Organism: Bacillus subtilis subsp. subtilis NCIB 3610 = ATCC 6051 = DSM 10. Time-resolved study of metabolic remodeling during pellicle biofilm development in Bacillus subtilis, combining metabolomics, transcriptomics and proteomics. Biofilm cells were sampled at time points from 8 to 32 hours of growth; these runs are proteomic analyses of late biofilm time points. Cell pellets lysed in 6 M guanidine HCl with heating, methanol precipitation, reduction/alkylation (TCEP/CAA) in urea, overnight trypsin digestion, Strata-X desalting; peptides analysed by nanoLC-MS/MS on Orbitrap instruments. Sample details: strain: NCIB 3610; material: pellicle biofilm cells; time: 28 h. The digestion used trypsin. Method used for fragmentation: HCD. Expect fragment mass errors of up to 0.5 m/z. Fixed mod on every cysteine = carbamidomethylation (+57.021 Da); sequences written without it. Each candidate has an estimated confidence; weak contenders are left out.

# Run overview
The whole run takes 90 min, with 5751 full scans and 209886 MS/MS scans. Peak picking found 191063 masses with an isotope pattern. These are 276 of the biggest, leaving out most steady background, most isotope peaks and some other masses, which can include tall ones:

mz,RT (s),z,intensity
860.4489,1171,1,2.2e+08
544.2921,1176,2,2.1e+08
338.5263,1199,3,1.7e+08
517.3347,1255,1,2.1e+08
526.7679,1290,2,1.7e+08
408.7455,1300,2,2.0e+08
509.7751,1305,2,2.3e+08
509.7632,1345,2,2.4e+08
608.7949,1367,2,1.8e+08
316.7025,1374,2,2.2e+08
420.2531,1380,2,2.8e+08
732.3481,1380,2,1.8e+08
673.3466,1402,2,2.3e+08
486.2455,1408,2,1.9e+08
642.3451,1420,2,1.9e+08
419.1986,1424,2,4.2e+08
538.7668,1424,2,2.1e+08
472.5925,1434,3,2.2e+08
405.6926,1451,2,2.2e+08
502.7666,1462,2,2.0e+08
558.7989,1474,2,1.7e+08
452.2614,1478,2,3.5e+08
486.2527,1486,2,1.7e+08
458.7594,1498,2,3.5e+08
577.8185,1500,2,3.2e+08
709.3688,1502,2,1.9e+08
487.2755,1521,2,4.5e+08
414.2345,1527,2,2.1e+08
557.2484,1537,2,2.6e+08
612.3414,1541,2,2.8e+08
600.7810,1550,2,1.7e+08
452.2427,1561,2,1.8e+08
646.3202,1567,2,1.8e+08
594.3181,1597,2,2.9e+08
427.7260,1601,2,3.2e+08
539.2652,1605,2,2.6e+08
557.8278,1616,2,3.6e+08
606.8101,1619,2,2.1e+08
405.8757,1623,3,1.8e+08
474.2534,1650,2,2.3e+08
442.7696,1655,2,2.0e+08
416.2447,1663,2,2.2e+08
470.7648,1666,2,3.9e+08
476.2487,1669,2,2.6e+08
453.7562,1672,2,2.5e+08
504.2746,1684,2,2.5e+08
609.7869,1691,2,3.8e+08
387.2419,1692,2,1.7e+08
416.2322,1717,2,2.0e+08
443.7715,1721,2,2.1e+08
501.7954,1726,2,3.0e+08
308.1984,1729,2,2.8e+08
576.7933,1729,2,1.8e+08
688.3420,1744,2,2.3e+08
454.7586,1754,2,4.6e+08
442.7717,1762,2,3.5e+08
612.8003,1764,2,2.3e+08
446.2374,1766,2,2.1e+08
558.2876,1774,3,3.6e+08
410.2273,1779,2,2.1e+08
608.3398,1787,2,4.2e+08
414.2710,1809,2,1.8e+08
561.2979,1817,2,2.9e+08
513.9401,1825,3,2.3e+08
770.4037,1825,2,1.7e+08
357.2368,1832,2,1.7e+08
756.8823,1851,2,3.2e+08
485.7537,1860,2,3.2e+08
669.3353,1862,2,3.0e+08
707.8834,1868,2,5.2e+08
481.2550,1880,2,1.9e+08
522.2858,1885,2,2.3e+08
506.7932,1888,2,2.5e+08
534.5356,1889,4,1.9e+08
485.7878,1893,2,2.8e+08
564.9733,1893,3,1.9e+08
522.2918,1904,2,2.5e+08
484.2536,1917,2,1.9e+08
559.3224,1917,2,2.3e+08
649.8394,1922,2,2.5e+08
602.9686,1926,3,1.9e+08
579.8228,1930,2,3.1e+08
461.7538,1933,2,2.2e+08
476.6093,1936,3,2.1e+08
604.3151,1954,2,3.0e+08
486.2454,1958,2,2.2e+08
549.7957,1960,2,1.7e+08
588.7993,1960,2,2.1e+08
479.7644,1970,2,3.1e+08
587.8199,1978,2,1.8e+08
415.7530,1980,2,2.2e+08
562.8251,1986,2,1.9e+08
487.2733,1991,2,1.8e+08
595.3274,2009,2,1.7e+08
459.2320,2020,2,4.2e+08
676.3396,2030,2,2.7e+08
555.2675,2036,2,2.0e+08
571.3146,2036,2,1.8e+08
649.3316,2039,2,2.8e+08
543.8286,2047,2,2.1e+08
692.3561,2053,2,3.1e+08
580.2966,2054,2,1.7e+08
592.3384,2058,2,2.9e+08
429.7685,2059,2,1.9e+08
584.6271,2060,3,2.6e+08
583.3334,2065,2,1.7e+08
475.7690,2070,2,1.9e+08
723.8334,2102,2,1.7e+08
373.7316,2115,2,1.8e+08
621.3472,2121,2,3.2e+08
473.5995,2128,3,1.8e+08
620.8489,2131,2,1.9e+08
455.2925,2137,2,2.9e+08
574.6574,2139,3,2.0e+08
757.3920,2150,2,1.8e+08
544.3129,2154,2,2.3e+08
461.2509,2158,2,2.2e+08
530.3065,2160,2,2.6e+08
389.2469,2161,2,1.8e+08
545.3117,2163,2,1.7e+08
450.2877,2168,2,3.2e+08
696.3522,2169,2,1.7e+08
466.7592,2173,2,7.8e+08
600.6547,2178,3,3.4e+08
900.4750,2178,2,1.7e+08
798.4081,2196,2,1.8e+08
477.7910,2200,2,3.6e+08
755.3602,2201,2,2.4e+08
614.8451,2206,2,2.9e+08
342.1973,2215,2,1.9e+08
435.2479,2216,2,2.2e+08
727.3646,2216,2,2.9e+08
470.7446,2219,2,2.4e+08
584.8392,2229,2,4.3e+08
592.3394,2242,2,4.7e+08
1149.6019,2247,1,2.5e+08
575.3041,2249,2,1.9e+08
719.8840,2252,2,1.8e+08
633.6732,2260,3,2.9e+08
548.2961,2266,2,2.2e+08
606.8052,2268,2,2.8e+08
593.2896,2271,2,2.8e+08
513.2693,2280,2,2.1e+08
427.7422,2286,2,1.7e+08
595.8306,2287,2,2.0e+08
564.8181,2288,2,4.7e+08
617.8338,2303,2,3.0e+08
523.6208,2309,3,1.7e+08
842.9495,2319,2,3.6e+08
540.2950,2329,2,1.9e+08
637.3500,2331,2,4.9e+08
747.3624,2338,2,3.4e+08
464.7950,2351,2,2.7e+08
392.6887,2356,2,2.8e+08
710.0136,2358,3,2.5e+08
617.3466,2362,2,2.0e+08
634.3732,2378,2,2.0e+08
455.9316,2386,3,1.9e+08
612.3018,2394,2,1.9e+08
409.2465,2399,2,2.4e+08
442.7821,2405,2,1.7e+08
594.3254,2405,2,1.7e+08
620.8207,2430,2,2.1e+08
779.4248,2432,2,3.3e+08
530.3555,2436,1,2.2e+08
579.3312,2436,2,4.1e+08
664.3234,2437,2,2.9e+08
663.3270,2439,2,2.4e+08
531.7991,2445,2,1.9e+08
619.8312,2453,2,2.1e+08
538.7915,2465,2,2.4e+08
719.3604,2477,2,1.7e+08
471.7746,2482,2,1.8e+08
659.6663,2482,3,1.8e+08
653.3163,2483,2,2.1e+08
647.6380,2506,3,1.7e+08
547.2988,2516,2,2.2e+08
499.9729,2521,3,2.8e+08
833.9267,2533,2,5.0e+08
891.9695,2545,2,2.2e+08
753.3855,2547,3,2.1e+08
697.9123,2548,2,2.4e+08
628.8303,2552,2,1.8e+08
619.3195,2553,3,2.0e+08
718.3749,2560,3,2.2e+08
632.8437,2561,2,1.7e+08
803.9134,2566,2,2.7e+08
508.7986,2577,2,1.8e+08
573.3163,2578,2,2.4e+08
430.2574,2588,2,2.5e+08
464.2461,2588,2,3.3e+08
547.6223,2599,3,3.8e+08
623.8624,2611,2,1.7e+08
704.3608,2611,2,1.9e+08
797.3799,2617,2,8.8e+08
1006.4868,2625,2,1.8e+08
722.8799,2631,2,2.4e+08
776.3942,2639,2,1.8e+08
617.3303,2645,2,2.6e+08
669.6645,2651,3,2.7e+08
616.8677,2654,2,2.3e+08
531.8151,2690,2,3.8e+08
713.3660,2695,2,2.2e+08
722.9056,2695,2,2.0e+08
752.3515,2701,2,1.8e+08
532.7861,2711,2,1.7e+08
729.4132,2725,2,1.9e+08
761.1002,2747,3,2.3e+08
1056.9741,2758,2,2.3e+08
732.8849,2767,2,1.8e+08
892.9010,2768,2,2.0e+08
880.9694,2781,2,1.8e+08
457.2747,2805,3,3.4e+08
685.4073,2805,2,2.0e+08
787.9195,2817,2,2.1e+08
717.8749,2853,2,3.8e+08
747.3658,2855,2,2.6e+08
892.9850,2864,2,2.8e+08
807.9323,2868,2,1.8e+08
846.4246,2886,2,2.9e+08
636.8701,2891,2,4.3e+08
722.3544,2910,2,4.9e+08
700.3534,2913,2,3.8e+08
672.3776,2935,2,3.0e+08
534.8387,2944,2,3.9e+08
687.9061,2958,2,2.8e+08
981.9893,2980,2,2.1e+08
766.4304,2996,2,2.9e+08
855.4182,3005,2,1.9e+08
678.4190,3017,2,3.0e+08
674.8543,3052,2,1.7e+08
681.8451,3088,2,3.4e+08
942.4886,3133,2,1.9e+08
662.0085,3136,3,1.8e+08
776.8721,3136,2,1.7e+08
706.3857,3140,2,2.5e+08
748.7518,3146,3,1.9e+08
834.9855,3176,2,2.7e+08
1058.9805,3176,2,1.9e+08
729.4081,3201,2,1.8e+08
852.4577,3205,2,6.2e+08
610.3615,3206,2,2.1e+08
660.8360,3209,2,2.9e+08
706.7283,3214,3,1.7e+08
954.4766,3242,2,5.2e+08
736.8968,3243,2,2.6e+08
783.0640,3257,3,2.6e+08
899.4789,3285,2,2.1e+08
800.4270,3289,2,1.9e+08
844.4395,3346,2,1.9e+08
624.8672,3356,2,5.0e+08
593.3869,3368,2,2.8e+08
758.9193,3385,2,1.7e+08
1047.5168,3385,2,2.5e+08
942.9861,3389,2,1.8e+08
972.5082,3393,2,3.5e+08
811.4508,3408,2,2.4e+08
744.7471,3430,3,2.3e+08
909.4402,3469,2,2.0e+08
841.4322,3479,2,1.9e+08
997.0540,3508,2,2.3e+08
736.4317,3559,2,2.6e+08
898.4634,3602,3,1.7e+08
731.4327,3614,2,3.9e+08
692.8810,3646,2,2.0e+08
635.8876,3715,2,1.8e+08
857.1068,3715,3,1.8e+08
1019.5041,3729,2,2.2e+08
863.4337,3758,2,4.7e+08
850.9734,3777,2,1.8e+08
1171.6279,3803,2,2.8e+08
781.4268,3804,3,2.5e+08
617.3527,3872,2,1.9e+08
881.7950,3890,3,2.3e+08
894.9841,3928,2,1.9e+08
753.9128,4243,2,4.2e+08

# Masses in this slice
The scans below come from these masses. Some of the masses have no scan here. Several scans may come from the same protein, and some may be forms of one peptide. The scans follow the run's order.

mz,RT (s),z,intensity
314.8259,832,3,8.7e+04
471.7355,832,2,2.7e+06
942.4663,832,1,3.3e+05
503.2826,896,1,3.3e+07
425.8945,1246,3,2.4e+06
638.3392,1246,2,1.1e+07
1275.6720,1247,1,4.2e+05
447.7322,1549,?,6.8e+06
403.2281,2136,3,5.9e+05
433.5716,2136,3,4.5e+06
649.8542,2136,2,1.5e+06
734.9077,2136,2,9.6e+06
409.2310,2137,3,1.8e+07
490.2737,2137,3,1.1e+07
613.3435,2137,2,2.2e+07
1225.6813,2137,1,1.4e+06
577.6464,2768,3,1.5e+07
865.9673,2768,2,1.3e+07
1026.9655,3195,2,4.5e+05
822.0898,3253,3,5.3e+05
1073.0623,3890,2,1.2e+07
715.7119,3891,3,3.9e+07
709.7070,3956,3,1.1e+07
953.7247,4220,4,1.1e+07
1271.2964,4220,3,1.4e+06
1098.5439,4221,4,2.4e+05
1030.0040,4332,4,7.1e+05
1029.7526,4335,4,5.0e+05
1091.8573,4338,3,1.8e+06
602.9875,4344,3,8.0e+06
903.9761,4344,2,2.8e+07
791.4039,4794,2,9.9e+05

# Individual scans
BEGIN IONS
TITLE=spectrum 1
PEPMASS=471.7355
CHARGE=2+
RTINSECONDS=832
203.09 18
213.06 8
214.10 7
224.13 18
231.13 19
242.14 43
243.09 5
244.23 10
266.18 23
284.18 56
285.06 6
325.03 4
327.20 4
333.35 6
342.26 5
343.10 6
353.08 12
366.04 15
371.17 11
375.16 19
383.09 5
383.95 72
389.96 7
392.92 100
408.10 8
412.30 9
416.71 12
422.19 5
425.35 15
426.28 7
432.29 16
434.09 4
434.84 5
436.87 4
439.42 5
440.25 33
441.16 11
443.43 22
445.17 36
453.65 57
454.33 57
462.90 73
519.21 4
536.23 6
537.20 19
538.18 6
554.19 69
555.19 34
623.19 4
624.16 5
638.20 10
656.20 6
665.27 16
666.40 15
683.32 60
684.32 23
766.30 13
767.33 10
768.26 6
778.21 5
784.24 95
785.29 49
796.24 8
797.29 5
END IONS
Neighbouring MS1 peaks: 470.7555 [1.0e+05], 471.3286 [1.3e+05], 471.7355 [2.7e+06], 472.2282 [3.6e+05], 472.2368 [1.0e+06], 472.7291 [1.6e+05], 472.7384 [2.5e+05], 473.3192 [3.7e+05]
Candidate: GTTENGVHK
Chance of being right: 99%
From: Para-nitrobenzyl esterase (pnbA, P37967)
Fragment ions: 284.18 = y2, 383.09 = y3, 440.25 = y4, 554.19 = y5, 683.32 = y6, 342.26 = y6++, 784.24 = y7, 392.92 = y7++, 443.43 = y8++, 796.24 = b8, 266.18 = y2-H2O, 422.19 = y4-H2O, 536.23 = y5-H2O, 537.20 = y5-NH3, 665.27 = y6-H2O, 242.14 = b3-H2O, 371.17 = b4-H2O, 462.90 = prec-H2O++, 441.16 = y4 isotope, 538.18 = y5-NH3 isotope, 555.19 = y5 isotope, 684.32 = y6 isotope, 785.29 = y7 isotope, 797.29 = b8 isotope

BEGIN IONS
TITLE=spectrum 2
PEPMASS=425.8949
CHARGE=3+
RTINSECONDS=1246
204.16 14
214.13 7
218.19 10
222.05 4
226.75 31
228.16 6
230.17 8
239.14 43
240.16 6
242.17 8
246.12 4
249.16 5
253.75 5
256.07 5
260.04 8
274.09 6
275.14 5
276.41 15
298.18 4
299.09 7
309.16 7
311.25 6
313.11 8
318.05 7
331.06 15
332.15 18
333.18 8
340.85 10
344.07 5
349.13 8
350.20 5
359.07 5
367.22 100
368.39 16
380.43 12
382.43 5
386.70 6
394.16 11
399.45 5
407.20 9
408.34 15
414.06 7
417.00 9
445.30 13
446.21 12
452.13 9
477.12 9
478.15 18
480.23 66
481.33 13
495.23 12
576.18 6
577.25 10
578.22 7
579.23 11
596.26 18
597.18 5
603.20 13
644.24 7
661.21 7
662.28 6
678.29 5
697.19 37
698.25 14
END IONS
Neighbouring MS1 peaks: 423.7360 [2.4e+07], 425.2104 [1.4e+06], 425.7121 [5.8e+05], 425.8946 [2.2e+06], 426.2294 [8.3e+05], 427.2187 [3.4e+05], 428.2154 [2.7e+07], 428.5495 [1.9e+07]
Candidate: THQIVTTQYGK
Chance of being right: 99%
From: Para-nitrobenzyl esterase (pnbA, P37967)
Fragment ions: 204.16 = y2, 367.22 = y3, 495.23 = y4, 596.26 = y5, 697.19 = y6, 239.14 = b2, 480.23 = b4, 340.85 = b6++, 579.23 = b5 or y5-NH3, 368.39 = y3 isotope, 481.33 = b4 isotope, 597.18 = y5 isotope, 698.25 = y6 isotope

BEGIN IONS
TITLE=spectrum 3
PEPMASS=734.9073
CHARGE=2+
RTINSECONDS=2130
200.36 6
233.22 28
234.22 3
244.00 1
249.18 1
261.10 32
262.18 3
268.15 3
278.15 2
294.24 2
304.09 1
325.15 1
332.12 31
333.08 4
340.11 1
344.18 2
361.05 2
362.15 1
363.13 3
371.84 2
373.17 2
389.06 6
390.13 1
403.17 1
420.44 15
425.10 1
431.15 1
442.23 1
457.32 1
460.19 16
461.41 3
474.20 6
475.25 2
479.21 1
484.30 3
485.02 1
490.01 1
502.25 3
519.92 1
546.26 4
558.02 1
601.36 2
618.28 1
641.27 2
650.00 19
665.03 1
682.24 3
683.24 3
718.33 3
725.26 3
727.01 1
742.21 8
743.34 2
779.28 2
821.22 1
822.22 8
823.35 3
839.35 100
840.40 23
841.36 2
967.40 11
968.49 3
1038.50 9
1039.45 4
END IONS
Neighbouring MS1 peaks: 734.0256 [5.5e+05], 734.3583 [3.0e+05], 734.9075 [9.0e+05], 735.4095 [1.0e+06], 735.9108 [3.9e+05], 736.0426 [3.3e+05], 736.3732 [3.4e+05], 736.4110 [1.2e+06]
Candidate: GIPYAKPPVGQWR
Chance of being right: 99%
From: Para-nitrobenzyl esterase (pnbA, P37967)
Fragment ions: 361.05 = y2, 546.26 = y4, 742.21 = y6, 371.84 = y6++, 839.35 = y7, 420.44 = y7++, 967.40 = y8, 1038.50 = y9, 650.00 = y11++, 268.15 = b3, 502.25 = b5, 725.26 = y6-NH3, 822.22 = y7-NH3, 474.20 = a5, 743.34 = y6 isotope, 823.35 = y7-NH3 isotope, 840.40 = y7 isotope, 968.49 = y8 isotope, 1039.45 = y9 isotope

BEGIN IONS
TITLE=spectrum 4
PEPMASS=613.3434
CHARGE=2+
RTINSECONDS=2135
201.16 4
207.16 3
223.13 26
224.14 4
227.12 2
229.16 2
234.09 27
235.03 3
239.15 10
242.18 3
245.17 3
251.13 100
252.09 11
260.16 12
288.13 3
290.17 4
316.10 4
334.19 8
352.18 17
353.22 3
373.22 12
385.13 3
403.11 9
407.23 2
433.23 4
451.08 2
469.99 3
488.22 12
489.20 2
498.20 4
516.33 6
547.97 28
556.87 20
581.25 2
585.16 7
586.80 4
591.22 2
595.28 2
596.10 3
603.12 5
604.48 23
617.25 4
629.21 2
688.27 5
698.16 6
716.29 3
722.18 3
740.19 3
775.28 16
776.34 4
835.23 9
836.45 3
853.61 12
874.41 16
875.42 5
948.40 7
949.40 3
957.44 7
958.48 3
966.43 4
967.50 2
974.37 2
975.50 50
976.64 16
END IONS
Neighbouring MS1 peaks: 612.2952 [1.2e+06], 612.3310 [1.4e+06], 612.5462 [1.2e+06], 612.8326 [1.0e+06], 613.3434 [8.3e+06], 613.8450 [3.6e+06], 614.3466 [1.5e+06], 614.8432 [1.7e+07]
Candidate: LHTVSAEDLLK
Chance of being right: 99%
From: Para-nitrobenzyl esterase (pnbA, P37967)
Fragment ions: 260.16 = y2, 373.22 = y3, 617.25 = y5, 688.27 = y6, 775.28 = y7, 874.41 = y8, 975.50 = y9, 556.87 = y10++, 251.13 = b2, 352.18 = b3, 966.43 = b9, 242.18 = y2-H2O, 957.44 = y9-H2O, 547.97 = y10-H2O++, 234.09 = b2-NH3, 334.19 = b3-H2O, 433.23 = b4-H2O, 591.22 = b6-H2O, 948.40 = b9-H2O, 223.13 = a2, 488.22 = y4 or y9++, 604.48 = prec-H2O++, 353.22 = b3 isotope, 776.34 = y7 isotope, 875.42 = y8 isotope, 949.40 = b9-H2O isotope, 967.50 = b9 isotope, 976.64 = y9 isotope

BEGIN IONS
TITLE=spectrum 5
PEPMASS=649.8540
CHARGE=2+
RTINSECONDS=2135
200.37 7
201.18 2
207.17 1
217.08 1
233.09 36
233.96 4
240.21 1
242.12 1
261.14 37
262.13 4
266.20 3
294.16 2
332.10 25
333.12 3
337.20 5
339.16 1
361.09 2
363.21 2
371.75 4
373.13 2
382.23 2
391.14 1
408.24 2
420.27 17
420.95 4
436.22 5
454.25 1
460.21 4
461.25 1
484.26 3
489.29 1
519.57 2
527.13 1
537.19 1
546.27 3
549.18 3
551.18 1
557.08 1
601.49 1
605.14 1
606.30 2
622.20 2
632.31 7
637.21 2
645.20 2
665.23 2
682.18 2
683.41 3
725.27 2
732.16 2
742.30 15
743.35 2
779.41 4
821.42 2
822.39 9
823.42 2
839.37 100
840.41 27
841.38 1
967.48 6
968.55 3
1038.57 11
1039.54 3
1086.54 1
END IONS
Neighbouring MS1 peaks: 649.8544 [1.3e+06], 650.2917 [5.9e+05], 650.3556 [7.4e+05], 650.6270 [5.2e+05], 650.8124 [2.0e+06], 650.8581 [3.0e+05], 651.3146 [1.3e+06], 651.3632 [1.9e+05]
Relative to scan 3, the neutral mass is about 170.11 Da lighter. The two peak together, so the shorter may have broken off the longer in the ion source. Recurring here: that scan's y4, y6, y6++, y7, y7++, y8 and y9. Shifted by that mass: that scan's b5 to 332.10 (b3 here).
Candidate: PYAKPPVGQWR
Chance of being right: 99%
From: Para-nitrobenzyl esterase (pnbA, P37967)
Fragment ions: 546.27 = y4, 645.20 = y5, 742.30 = y6, 371.75 = y6++, 839.37 = y7, 420.27 = y7++, 967.48 = y8, 484.26 = y8++, 1038.57 = y9, 261.14 = b2, 332.10 = b3, 460.21 = b4, 821.42 = y7-H2O, 822.39 = y7-NH3, 233.09 = a2, 461.25 = b4 isotope, 743.35 = y6 isotope, 823.42 = y7-NH3 isotope, 840.41 = y7 isotope, 968.55 = y8 isotope, 1039.54 = y9 isotope

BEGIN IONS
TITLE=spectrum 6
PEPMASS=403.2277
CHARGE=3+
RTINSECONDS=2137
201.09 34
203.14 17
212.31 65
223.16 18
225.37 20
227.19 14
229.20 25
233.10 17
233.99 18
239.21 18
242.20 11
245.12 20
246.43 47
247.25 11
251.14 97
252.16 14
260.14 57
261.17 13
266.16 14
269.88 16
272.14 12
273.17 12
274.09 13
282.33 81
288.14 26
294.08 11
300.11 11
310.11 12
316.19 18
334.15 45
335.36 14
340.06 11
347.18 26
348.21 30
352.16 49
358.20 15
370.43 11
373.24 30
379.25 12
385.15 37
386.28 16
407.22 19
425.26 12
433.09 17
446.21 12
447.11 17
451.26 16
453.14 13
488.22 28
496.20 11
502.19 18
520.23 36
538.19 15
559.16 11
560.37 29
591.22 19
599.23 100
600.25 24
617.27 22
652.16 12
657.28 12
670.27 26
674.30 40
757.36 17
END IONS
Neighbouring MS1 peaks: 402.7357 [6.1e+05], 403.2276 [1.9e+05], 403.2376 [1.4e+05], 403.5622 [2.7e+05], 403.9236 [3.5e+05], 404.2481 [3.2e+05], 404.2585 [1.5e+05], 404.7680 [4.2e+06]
Relative to scan 4, this peptide measures about 18.01 Da lighter. Recurring here: that scan's b2, b3, y2 and y3. Shifted by that mass: that scan's y5 to 599.23, y6 to 670.27, y7 to 757.36.
Candidate: LHTVSAE[Dehydrated]DLLK
Chance of being right: 55%
Close rivals: LHTVS[Dehydrated]AEDLLK (prob. 20%); LHTVSAED[Dehydrated]LLK (prob. 15%)
From: Para-nitrobenzyl esterase (pnbA, P37967)
Fragment ions, taking the likeliest candidate: 260.14 = y2, 373.24 = y3, 488.22 = y4, 599.23 = y5, 300.11 = y5++, 670.27 = y6, 757.36 = y7, 379.25 = y7++, 251.14 = b2, 352.16 = b3, 451.26 = b4, 538.19 = b5, 269.88 = b5++, 233.10 = b2-H2O, 334.15 = b3-H2O, 600.25 = y5 isotope

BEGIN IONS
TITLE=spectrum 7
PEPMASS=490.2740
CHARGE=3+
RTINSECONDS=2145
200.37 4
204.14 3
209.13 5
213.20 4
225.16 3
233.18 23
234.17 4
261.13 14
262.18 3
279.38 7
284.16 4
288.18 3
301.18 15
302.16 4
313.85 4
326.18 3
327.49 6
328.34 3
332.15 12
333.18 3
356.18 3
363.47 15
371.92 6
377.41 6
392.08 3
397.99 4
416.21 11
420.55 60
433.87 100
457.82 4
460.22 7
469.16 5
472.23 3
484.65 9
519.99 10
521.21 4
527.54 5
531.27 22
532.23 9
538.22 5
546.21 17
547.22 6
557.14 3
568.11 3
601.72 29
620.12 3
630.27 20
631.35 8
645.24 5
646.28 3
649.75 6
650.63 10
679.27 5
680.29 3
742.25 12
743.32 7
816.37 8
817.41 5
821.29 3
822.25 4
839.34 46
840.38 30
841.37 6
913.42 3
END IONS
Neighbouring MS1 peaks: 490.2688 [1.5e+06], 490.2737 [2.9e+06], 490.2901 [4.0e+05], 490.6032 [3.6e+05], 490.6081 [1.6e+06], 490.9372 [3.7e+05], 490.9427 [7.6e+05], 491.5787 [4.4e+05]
Same neutral mass as scan 3, in a different charge state and at about the same time. Shared peaks include that scan's y4, y6, y7, y7++ and y11++.
Candidate: GIPYAKPPVGQWR
Chance of being right: 99%
From: Para-nitrobenzyl esterase (pnbA, P37967)
Fragment ions: 546.21 = y4, 645.24 = y5, 742.25 = y6, 839.34 = y7, 420.55 = y7++, 519.99 = y9++, 601.72 = y10++, 649.75 = y11++, 433.87 = y11+++, 630.27 = b6, 547.22 = y4 isotope, 631.35 = b6 isotope, 646.28 = y5 isotope, 743.32 = y6 isotope, 840.38 = y7 isotope

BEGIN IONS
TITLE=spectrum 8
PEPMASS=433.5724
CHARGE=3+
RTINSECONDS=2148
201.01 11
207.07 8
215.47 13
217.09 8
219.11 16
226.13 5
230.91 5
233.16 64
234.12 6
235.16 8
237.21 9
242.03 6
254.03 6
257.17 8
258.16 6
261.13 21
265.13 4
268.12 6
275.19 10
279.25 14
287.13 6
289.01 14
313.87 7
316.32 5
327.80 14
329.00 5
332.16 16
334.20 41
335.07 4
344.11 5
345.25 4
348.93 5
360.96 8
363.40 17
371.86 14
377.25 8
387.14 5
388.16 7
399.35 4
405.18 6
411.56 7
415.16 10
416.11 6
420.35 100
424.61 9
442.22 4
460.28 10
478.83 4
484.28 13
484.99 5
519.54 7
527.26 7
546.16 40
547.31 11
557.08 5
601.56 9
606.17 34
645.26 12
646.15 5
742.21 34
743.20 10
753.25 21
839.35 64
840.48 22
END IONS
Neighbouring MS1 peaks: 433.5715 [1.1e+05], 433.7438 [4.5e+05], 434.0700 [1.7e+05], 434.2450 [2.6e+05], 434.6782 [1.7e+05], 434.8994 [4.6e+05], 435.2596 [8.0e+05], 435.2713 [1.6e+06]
Same neutral mass as scan 5, at another charge and at about the same time. The peaks in common include that scan's b4, y4, y5, y6, y6++, y7, y7++ and y8++.
Candidate: PYAKPPVGQWR
Chance of being right: 99%
From: Para-nitrobenzyl esterase (pnbA, P37967)
Fragment ions: 546.16 = y4, 645.26 = y5, 742.21 = y6, 371.86 = y6++, 839.35 = y7, 420.35 = y7++, 484.28 = y8++, 601.56 = y10++, 261.13 = b2, 332.16 = b3, 460.28 = b4, 557.08 = b5, 279.25 = b5++, 327.80 = b6++, 753.25 = b7, 377.25 = b7++, 344.11 = y2-NH3, 442.22 = b4-H2O, 233.16 = a2, 547.31 = y4 isotope, 646.15 = y5 isotope, 743.20 = y6 isotope, 840.48 = y7 isotope

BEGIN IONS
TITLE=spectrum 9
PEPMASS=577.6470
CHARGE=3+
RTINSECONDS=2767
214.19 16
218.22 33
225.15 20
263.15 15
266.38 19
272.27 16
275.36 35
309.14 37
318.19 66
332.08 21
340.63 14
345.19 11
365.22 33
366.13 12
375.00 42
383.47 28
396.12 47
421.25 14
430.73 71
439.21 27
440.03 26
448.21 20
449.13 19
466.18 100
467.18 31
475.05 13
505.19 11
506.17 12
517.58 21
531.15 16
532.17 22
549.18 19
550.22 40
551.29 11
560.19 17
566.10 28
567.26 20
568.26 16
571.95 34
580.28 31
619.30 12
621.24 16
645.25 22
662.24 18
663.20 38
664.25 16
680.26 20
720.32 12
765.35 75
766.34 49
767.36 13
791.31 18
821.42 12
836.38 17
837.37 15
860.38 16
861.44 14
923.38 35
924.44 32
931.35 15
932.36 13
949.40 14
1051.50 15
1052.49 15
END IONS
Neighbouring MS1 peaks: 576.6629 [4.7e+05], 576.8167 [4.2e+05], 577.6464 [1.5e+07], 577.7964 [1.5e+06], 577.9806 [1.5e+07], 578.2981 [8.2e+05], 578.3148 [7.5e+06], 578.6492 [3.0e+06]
Candidate: QLSHTIQSAWITFAK
Chance of being right: 99%
From: Para-nitrobenzyl esterase (pnbA, P37967)
Fragment ions: 218.22 = y2, 365.22 = y3, 765.35 = y6, 836.38 = y7, 923.38 = y8, 1051.50 = y9, 680.26 = b6, 340.63 = b6++, 549.18 = b5-H2O, 550.22 = b5-NH3, 439.21 = b8-H2O++, 214.19 = a2, 466.18 = y4 or b4, 571.95 = prec-H2O+++, 551.29 = b5-NH3 isotope

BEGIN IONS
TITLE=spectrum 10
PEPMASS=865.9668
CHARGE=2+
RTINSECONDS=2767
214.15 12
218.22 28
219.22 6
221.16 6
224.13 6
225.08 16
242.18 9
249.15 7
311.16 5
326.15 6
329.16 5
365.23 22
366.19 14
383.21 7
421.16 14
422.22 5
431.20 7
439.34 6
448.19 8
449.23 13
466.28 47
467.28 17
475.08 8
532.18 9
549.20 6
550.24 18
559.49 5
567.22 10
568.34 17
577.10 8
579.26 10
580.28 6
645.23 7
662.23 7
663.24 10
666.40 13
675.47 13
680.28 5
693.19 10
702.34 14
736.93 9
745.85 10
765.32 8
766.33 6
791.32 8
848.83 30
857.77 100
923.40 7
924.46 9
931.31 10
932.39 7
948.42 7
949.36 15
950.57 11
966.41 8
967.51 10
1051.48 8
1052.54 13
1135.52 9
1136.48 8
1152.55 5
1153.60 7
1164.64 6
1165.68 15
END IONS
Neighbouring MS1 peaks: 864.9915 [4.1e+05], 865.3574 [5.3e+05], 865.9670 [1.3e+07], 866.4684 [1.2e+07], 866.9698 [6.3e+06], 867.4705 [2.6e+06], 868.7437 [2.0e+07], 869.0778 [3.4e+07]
Same neutral mass as scan 9, in a different charge state and at about the same time. Shared peaks include scan 9's b6, y2, y3, y6, y8 and y9.
Candidate: QLSHTIQSAWITFAK
Chance of being right: 99%
From: Para-nitrobenzyl esterase (pnbA, P37967)
Fragment ions: 218.22 = y2, 365.23 = y3, 579.26 = y5, 765.32 = y6, 923.40 = y8, 1051.48 = y9, 1164.64 = y10, 702.34 = y12++, 242.18 = b2, 329.16 = b3, 567.22 = b5, 680.28 = b6, 966.41 = b9, 1152.55 = b10, 224.13 = b2-H2O, 225.08 = b2-NH3, 311.16 = b3-H2O, 549.20 = b5-H2O, 550.24 = b5-NH3, 662.23 = b6-H2O, 791.32 = b7-NH3, 948.42 = b9-H2O, 1135.52 = b10-NH3, 214.15 = a2, 449.23 = b4-NH3 or y4-NH3, 466.28 = y4 or b4, 857.77 = prec-NH3++, 1136.48 = b10-NH3 isotope

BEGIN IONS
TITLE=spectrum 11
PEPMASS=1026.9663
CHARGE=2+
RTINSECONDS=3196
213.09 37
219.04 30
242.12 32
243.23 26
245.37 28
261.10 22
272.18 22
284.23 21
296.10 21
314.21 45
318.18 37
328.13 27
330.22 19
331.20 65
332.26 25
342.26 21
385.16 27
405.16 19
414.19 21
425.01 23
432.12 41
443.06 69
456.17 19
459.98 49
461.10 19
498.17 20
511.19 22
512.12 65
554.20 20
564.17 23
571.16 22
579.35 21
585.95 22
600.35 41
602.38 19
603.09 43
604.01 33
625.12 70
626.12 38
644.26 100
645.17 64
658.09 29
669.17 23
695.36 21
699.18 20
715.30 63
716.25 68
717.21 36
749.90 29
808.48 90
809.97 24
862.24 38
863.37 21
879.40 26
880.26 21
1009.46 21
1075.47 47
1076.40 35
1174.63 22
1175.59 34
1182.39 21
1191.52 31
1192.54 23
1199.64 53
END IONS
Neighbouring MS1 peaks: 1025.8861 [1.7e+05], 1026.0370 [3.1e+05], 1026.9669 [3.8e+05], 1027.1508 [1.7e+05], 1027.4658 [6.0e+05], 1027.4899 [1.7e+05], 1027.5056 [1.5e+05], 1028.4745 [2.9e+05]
Candidate: [Gln->pyro-Glu]-QSEDCLYVNVFAPDTPSK
Chance of being right: 99%
From: Para-nitrobenzyl esterase (pnbA, P37967)
Fragment ions: 331.20 = y3, 432.12 = y4, 644.26 = y6, 715.30 = y7, 1075.47 = y10, 1174.63 = y11, 328.13 = b3, 443.06 = b4, 603.09 = b5, 716.25 = b6, 1191.52 = b10, 414.19 = y4-H2O, 425.01 = b4-H2O, 699.18 = b6-NH3, 862.24 = b7-NH3 or y8, 717.21 = b6 isotope, 1076.40 = y10 isotope, 1192.54 = b10 isotope

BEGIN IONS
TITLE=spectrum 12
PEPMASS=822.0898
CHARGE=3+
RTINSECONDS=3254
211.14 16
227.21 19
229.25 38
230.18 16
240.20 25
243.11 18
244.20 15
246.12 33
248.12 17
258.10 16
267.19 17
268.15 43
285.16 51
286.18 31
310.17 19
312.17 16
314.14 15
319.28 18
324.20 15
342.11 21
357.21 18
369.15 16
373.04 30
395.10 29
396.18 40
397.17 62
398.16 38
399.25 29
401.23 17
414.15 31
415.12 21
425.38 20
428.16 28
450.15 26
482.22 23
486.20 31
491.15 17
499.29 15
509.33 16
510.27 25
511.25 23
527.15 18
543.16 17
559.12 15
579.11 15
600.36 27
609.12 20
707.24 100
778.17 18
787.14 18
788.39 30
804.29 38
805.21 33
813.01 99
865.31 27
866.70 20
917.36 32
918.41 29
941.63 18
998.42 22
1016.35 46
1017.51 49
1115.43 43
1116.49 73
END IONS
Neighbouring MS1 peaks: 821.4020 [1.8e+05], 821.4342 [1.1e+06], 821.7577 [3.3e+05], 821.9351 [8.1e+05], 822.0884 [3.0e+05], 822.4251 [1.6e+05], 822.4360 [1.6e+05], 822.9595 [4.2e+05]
Candidate: unidentified

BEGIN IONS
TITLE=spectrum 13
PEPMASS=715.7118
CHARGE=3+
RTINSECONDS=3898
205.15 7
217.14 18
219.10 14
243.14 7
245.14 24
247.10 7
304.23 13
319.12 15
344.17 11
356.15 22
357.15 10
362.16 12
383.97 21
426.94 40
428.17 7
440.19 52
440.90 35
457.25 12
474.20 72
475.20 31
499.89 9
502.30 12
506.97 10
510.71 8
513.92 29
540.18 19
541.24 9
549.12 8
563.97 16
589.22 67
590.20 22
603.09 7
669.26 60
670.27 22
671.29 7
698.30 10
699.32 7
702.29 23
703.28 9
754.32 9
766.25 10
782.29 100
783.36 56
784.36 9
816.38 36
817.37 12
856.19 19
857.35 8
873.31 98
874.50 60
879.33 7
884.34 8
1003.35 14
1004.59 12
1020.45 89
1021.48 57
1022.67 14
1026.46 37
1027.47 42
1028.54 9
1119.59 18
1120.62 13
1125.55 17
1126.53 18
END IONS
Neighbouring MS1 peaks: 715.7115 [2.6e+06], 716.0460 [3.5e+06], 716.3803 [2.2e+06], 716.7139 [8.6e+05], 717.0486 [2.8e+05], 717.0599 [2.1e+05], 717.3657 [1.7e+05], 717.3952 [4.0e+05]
Candidate: AFHALELPFVFGNLDGLER
Chance of being right: 99%
From: Para-nitrobenzyl esterase (pnbA, P37967)
Fragment ions: 304.23 = y2, 474.20 = y4, 589.22 = y5, 702.29 = y6, 816.38 = y7, 873.31 = y8, 1020.45 = y9, 510.71 = y9++, 1119.59 = y10, 219.10 = b2, 356.15 = b3, 540.18 = b5, 669.26 = b6, 782.29 = b7, 879.33 = b8, 440.19 = b8++, 1026.46 = b9, 513.92 = b9++, 1125.55 = b10, 754.32 = a7, 475.20 = y4 isotope, 541.24 = b5 isotope, 590.20 = y5 isotope, 670.27 = b6 isotope, 703.28 = y6 isotope, 783.36 = b7 isotope, 817.37 = y7 isotope, 874.50 = y8 isotope, 1021.48 = y9 isotope, 1120.62 = y10 isotope

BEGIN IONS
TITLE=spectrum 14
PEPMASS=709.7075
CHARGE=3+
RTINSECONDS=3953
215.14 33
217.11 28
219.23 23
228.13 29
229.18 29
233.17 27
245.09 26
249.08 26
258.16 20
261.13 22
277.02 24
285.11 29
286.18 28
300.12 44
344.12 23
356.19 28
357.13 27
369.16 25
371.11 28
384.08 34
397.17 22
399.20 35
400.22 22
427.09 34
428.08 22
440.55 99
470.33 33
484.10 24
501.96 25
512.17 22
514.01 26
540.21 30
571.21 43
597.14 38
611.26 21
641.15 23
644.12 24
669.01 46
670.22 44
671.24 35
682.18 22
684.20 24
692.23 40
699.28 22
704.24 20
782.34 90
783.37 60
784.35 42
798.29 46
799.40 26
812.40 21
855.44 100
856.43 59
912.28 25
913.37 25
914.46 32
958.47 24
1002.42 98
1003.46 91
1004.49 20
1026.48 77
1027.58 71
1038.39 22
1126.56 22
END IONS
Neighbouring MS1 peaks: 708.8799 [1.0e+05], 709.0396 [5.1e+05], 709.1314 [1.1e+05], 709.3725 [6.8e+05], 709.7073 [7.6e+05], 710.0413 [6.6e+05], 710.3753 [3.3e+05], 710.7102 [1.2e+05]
Compared with scan 13, the neutral mass is about 18.01 Da lighter. The peaks in common include that scan's b3, b5, b7, b9 and b9++. Moved by the same mass: scan 13's y5 to 571.21, y6 to 684.20, y7 to 798.29, y8 to 855.44, y9 to 1002.42.
Candidate: AFHALELPFVFGNLD[Dehydrated]GLER
Chance of being right: 60%
Close rivals: AFHALELPFVFGNLDGLE[Dehydrated]R (prob. 30%)
From: Para-nitrobenzyl esterase (pnbA, P37967)
Fragment ions, taking the likeliest candidate: 571.21 = y5, 684.20 = y6, 798.29 = y7, 855.44 = y8, 1002.42 = y9, 501.96 = y9++, 356.19 = b3, 427.09 = b4, 540.21 = b5, 782.34 = b7, 1026.48 = b9, 514.01 = b9++, 912.28 = b17++, 512.17 = a5, 799.40 = y7 isotope, 856.43 = y8 isotope

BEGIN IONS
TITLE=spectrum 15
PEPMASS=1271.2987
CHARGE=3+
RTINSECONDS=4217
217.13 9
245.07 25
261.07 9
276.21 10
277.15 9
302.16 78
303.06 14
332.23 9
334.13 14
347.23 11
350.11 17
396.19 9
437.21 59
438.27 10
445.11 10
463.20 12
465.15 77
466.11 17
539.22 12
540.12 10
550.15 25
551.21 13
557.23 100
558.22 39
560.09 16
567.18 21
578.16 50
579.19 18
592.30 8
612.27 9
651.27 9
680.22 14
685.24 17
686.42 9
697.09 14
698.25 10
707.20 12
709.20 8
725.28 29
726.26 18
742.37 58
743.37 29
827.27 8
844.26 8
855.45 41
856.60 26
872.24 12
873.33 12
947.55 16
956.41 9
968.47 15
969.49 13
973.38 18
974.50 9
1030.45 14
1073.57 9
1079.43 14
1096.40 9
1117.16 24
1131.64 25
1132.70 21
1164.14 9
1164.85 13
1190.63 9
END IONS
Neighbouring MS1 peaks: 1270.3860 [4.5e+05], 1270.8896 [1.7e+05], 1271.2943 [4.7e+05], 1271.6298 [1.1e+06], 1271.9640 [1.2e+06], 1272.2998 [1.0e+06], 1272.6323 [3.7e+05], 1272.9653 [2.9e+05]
Candidate: DEGYLFFTPDSDVHSQETLDAALEYLLGKPLAEK
Chance of being right: 90%
From: Para-nitrobenzyl esterase (pnbA, P37967)
Fragment ions: 276.21 = y2, 347.23 = y3, 557.23 = y5, 742.37 = y7, 855.45 = y8, 968.47 = y9, 1131.64 = y10, 245.07 = b2, 302.16 = b3, 465.15 = b4, 578.16 = b5, 725.28 = b6, 872.24 = b7, 973.38 = b8, 217.13 = a2, 466.11 = b4 isotope, 558.22 = y5 isotope, 579.19 = b5 isotope, 743.37 = y7 isotope, 856.60 = y8 isotope, 974.50 = b8 isotope, 1132.70 = y10 isotope

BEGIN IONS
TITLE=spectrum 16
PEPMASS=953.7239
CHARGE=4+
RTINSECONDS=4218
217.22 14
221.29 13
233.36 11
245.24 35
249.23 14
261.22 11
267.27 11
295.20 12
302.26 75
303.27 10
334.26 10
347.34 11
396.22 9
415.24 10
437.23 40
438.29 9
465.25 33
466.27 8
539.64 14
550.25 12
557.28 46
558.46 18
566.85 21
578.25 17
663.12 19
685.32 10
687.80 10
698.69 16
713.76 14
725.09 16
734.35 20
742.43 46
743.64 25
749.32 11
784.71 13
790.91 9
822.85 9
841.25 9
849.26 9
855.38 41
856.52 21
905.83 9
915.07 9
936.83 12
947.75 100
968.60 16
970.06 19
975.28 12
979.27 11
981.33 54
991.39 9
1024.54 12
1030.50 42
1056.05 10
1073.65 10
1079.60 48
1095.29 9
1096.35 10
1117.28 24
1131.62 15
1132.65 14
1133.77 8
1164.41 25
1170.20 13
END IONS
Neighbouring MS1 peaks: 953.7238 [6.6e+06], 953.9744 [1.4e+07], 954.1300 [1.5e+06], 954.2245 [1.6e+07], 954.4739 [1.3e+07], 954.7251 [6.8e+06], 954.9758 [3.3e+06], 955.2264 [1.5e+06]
Same neutral mass as scan 15, in a different charge state and at about the same time. Recurring here: scan 15's b4, b5, y3, y5, y7, y8, y9 and y10.
Candidate: DEGYLFFTPDSDVHSQETLDAALEYLLGKPLAEK
Chance of being right: 90%
From: Para-nitrobenzyl esterase (pnbA, P37967)
Fragment ions: 347.34 = y3, 557.28 = y5, 685.32 = y6, 742.43 = y7, 855.38 = y8, 968.60 = y9, 1131.62 = y10, 1095.29 = y20++, 245.24 = b2, 302.26 = b3, 465.25 = b4, 578.25 = b5, 466.27 = b4 isotope, 558.46 = y5 isotope, 856.52 = y8 isotope, 1132.65 = y10 isotope

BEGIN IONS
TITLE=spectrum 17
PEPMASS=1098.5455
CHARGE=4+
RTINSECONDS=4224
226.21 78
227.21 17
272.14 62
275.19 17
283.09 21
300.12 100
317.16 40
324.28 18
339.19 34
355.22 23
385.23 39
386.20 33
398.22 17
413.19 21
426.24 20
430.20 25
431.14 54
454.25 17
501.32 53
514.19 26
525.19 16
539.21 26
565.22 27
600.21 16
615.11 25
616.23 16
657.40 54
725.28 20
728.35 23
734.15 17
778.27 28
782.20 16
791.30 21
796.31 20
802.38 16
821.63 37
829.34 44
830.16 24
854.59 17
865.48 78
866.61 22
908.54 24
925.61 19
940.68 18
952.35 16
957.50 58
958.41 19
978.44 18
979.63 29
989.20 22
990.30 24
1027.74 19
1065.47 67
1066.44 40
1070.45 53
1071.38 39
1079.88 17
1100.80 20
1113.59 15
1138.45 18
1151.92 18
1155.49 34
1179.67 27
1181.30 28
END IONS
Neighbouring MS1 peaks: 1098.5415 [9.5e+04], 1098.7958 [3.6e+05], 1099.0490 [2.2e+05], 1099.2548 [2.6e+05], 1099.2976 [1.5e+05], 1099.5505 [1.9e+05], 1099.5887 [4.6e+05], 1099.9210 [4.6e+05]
Candidate: FKAPEPPEVWEDVLDATAYGSICPQPSDLLSLSYTELPR
Chance of being right: 90%
From: Para-nitrobenzyl esterase (pnbA, P37967)
Fragment ions: 272.14 = y2, 385.23 = y3, 514.19 = y4, 778.27 = y6, 865.48 = y7, 978.44 = y8, 1065.47 = y9, 908.54 = y16++, 1151.92 = b21++, 426.24 = b4-H2O, 866.61 = y7 isotope, 1066.44 = y9 isotope

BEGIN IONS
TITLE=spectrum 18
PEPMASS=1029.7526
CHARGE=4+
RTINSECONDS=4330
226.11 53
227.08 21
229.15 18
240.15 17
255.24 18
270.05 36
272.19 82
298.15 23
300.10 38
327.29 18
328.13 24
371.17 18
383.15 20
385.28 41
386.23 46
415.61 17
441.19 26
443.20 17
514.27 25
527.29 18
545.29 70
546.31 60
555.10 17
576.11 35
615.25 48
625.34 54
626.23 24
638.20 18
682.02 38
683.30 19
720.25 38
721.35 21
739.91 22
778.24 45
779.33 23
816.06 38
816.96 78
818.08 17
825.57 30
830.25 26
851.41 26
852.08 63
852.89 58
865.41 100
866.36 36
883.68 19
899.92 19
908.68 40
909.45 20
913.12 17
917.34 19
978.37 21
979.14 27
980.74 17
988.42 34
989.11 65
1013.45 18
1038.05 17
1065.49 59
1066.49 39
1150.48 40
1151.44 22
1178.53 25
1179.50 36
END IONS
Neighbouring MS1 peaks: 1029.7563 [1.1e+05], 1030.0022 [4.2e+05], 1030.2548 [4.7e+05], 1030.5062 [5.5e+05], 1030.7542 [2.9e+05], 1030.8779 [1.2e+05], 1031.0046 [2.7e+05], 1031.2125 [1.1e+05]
Relative to scan 17, the neutral mass is about 275.17 Da lighter. The peaks in common include that scan's y2, y3, y4, y6, y7, y8, y9 and y16++.
Candidate: APEPPEVWEDVLDATAYGSICPQPSDLLSLSYTELPR
Chance of being right: 90%
From: Para-nitrobenzyl esterase (pnbA, P37967)
Fragment ions: 272.19 = y2, 385.28 = y3, 514.27 = y4, 615.25 = y5, 778.24 = y6, 865.41 = y7, 978.37 = y8, 1065.49 = y9, 1178.53 = y10, 908.68 = y16++, 988.42 = y17++, 298.15 = b3, 720.25 = b7, 1150.48 = b10, 270.05 = a3, 721.35 = b7 isotope, 779.33 = y6 isotope, 866.36 = y7 isotope, 1066.49 = y9 isotope, 1151.44 = b10 isotope

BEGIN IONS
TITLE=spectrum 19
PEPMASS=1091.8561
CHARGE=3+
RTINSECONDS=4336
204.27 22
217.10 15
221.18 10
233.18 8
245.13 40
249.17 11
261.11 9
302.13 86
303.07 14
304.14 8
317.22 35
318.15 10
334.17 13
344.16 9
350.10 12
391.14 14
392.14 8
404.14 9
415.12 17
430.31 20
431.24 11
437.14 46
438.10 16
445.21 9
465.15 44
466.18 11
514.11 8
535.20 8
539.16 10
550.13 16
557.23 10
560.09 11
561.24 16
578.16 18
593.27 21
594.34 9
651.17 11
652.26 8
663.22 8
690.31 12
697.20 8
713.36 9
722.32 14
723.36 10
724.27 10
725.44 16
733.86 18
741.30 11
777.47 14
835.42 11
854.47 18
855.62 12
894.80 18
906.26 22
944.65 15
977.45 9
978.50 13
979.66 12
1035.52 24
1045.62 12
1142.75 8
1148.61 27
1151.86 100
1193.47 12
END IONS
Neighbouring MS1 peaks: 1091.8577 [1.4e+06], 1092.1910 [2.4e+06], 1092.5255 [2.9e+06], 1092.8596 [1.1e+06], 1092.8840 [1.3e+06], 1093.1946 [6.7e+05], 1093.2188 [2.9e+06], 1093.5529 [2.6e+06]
Against scan 16, this peptide measures about 538.32 Da lighter. Recurring here: scan 16's b2, b3, b4 and b5. Moved by the same mass: that scan's y7 to 204.27 (y2 here), y8 to 317.22 (y3 here), y9 to 430.31 (y4 here), y10 to 593.27 (y5 here).
Candidate: DEGYLFFTPDSDVHSQETLDAALEYLLGK
Chance of being right: 99%
From: Para-nitrobenzyl esterase (pnbA, P37967)
Fragment ions: 204.27 = y2, 317.22 = y3, 430.31 = y4, 593.27 = y5, 722.32 = y6, 835.42 = y7, 977.45 = y9, 894.80 = y16++, 245.13 = b2, 302.13 = b3, 465.15 = b4, 233.18 = b4++, 578.16 = b5, 725.44 = b6, 854.47 = b7-H2O, 217.10 = a2, 437.14 = a4 or b7++, 466.18 = b4 isotope, 594.34 = y5 isotope, 855.62 = b7-H2O isotope

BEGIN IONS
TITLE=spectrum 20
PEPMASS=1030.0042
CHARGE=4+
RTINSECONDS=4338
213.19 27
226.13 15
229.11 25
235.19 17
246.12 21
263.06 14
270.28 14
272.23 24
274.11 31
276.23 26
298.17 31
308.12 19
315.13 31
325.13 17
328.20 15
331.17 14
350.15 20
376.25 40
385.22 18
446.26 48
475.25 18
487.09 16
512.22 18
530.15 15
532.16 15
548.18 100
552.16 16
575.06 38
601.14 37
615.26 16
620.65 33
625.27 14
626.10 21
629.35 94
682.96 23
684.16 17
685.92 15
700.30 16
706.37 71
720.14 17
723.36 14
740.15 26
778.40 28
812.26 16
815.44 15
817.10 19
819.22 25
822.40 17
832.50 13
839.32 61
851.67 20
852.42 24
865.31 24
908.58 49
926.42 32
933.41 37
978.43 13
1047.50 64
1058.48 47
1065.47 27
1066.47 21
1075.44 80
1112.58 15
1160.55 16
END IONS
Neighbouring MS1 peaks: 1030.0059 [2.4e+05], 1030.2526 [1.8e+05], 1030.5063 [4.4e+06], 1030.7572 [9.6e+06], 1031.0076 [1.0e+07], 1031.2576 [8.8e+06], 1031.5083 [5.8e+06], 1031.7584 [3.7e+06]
Candidate: APEPPEVWEDVLDATAYGSICPQPSDLLSLSYTELPR with an M+1 precursor
Chance of being right: 90%
From: Para-nitrobenzyl esterase (pnbA, P37967)
Fragment ions: 272.23 = y2, 385.22 = y3, 615.26 = y5, 308.12 = y5++, 778.40 = y6, 865.31 = y7, 978.43 = y8, 1065.47 = y9, 908.58 = y16++, 298.17 = b3, 1160.55 = y10-H2O, 270.28 = a3, 1066.47 = y9 isotope

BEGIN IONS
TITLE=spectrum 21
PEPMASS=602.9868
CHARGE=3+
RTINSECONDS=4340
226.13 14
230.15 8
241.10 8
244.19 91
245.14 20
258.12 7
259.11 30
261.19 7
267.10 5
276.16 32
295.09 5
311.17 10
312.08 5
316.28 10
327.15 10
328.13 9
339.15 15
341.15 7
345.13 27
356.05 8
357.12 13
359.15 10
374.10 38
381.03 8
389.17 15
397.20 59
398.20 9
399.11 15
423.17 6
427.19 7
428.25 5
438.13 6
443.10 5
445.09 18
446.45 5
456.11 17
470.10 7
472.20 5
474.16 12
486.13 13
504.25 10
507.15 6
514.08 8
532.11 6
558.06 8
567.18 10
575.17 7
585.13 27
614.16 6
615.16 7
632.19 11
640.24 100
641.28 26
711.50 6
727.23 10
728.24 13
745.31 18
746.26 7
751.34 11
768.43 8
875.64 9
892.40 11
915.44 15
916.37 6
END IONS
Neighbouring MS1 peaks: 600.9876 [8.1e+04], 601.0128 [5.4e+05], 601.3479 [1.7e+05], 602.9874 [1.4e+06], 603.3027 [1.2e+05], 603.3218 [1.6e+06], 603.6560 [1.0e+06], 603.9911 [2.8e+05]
Candidate: ENIFQLFFQPALDPK
Chance of being right: 99%
From: Para-nitrobenzyl esterase (pnbA, P37967)
Fragment ions: 244.19 = y2, 359.15 = y3, 472.20 = y4, 640.24 = y6, 768.43 = y7, 915.44 = y8, 357.12 = b3, 504.25 = b4, 632.19 = b5, 745.31 = b6, 892.40 = b7, 226.13 = y2-H2O, 341.15 = y3-H2O, 751.34 = y7-NH3, 339.15 = b3-H2O, 486.13 = b4-H2O, 614.16 = b5-H2O, 641.28 = y6 isotope, 746.26 = b6 isotope, 916.37 = y8 isotope

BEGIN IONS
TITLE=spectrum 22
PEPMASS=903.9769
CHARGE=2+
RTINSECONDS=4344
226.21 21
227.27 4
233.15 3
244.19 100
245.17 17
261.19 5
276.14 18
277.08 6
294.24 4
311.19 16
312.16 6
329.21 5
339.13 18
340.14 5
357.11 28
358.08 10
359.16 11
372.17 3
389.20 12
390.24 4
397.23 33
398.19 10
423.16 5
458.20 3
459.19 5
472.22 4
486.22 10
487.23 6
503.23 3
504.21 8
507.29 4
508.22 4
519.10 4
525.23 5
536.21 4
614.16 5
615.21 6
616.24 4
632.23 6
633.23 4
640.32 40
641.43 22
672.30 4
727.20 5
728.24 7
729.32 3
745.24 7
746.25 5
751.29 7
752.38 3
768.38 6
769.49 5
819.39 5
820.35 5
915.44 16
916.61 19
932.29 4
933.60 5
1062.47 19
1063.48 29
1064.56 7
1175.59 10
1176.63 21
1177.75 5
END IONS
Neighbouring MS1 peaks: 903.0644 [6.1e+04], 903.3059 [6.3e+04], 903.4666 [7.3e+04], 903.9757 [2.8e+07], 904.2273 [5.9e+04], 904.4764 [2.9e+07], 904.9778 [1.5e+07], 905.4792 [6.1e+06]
The same neutral mass as scan 21, at another charge and at about the same time. Recurring here: that scan's b5, b6, y2, y3, y4, y6, y7 and y8.
Candidate: ENIFQLFFQPALDPK
Chance of being right: 99%
From: Para-nitrobenzyl esterase (pnbA, P37967)
Fragment ions: 244.19 = y2, 359.16 = y3, 472.22 = y4, 640.32 = y6, 768.38 = y7, 915.44 = y8, 458.20 = y8++, 1062.47 = y9, 1175.59 = y10, 357.11 = b3, 504.21 = b4, 632.23 = b5, 745.24 = b6, 525.23 = y5-H2O, 751.29 = y7-NH3, 339.13 = b3-H2O, 486.22 = b4-H2O, 614.16 = b5-H2O, 615.21 = b5-NH3, 728.24 = b6-NH3, 329.21 = a3, 226.21 = y2-H2O or b2-H2O, 641.43 = y6 isotope, 729.32 = b6-NH3 isotope, 752.38 = y7-NH3 isotope

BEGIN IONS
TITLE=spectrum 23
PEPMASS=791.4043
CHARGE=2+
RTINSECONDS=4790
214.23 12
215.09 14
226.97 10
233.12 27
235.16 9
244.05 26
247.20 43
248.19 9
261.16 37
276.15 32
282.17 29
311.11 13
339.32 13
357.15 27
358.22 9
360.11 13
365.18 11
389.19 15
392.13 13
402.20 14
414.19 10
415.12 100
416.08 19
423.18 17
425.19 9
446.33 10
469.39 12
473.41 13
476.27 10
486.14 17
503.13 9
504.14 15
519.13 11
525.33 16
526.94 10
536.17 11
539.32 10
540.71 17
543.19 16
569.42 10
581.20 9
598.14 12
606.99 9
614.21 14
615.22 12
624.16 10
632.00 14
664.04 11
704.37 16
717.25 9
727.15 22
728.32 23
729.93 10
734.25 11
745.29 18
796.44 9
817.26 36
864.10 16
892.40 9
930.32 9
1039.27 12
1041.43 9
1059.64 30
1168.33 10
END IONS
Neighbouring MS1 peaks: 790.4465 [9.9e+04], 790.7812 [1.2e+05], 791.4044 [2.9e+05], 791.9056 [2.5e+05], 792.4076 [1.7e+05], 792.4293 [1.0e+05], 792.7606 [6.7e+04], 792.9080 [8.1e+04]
Relative to scan 21, this peptide measures about 225.14 Da lighter. The peaks in common include scan 21's b3, b4, b6 and b7. Moved by the same mass: scan 21's y4 to 247.20 (y2 here), y6 to 415.12 (y4 here), y7 to 543.19 (y5 here).
Candidate: ENIFQLFFQPALD
Chance of being right: 99%
From: Para-nitrobenzyl esterase (pnbA, P37967)
Fragment ions: 247.20 = y2, 415.12 = y4, 543.19 = y5, 244.05 = b2, 357.15 = b3, 504.14 = b4, 745.29 = b6, 892.40 = b7, 226.97 = b2-NH3, 486.14 = b4-H2O, 614.21 = b5-H2O, 728.32 = b6-NH3, 358.22 = b3 isotope, 416.08 = y4 isotope

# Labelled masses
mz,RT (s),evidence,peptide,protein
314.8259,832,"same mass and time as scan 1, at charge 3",GTTENGVHK,pnbA
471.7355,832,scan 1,GTTENGVHK,pnbA
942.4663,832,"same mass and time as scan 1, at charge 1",GTTENGVHK,pnbA
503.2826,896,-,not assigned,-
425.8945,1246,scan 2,THQIVTTQYGK,pnbA
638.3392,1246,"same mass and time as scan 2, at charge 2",THQIVTTQYGK,pnbA
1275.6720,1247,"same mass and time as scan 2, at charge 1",THQIVTTQYGK,pnbA
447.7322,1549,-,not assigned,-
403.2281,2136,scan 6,LHTVSAE[Dehydrated]DLLK (site uncertain),pnbA
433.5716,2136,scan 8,PYAKPPVGQWR,pnbA
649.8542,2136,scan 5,PYAKPPVGQWR,pnbA
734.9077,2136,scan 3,GIPYAKPPVGQWR,pnbA
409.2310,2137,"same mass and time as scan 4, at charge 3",LHTVSAEDLLK,pnbA
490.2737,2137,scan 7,GIPYAKPPVGQWR,pnbA
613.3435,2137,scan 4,LHTVSAEDLLK,pnbA
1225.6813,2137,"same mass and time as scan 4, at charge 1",LHTVSAEDLLK,pnbA
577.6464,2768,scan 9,QLSHTIQSAWITFAK,pnbA
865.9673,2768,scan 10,QLSHTIQSAWITFAK,pnbA
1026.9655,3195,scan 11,[Gln->pyro-Glu]-QSEDCLYVNVFAPDTPSK,pnbA
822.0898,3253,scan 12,not assigned,-
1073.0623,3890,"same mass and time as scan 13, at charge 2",AFHALELPFVFGNLDGLER,pnbA
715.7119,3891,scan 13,AFHALELPFVFGNLDGLER,pnbA
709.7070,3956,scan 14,AFHALELPFVFGNLD[Dehydrated]GLER (site uncertain),pnbA
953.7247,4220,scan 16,DEGYLFFTPDSDVHSQETLDAALEYLLGKPLAEK,pnbA
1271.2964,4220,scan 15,DEGYLFFTPDSDVHSQETLDAALEYLLGKPLAEK,pnbA
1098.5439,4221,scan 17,FKAPEPPEVWEDVLDATAYGSICPQPSDLLSLSYTELPR,pnbA
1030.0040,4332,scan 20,APEPPEVWEDVLDATAYGSICPQPSDLLSLSYTELPR with an M+1 precursor,pnbA
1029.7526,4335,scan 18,APEPPEVWEDVLDATAYGSICPQPSDLLSLSYTELPR,pnbA
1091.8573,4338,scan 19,DEGYLFFTPDSDVHSQETLDAALEYLLGK,pnbA
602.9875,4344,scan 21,ENIFQLFFQPALDPK,pnbA
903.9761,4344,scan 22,ENIFQLFFQPALDPK,pnbA
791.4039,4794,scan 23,ENIFQLFFQPALD,pnbA

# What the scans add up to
- Scans 1, 2, 3, 4, 5, 6, 7, 8, 9, 10, 11, 13, 14, 15, 16, 17, 18, 19, 20, 21, 22 and 23: 14 peptides of Para-nitrobenzyl esterase (pnbA, P37967). These scans cover residues 2-12, 15-23, 26-95, 247-257, 268-282, 309-342, 397-415 and 427-441 of its 489 residues.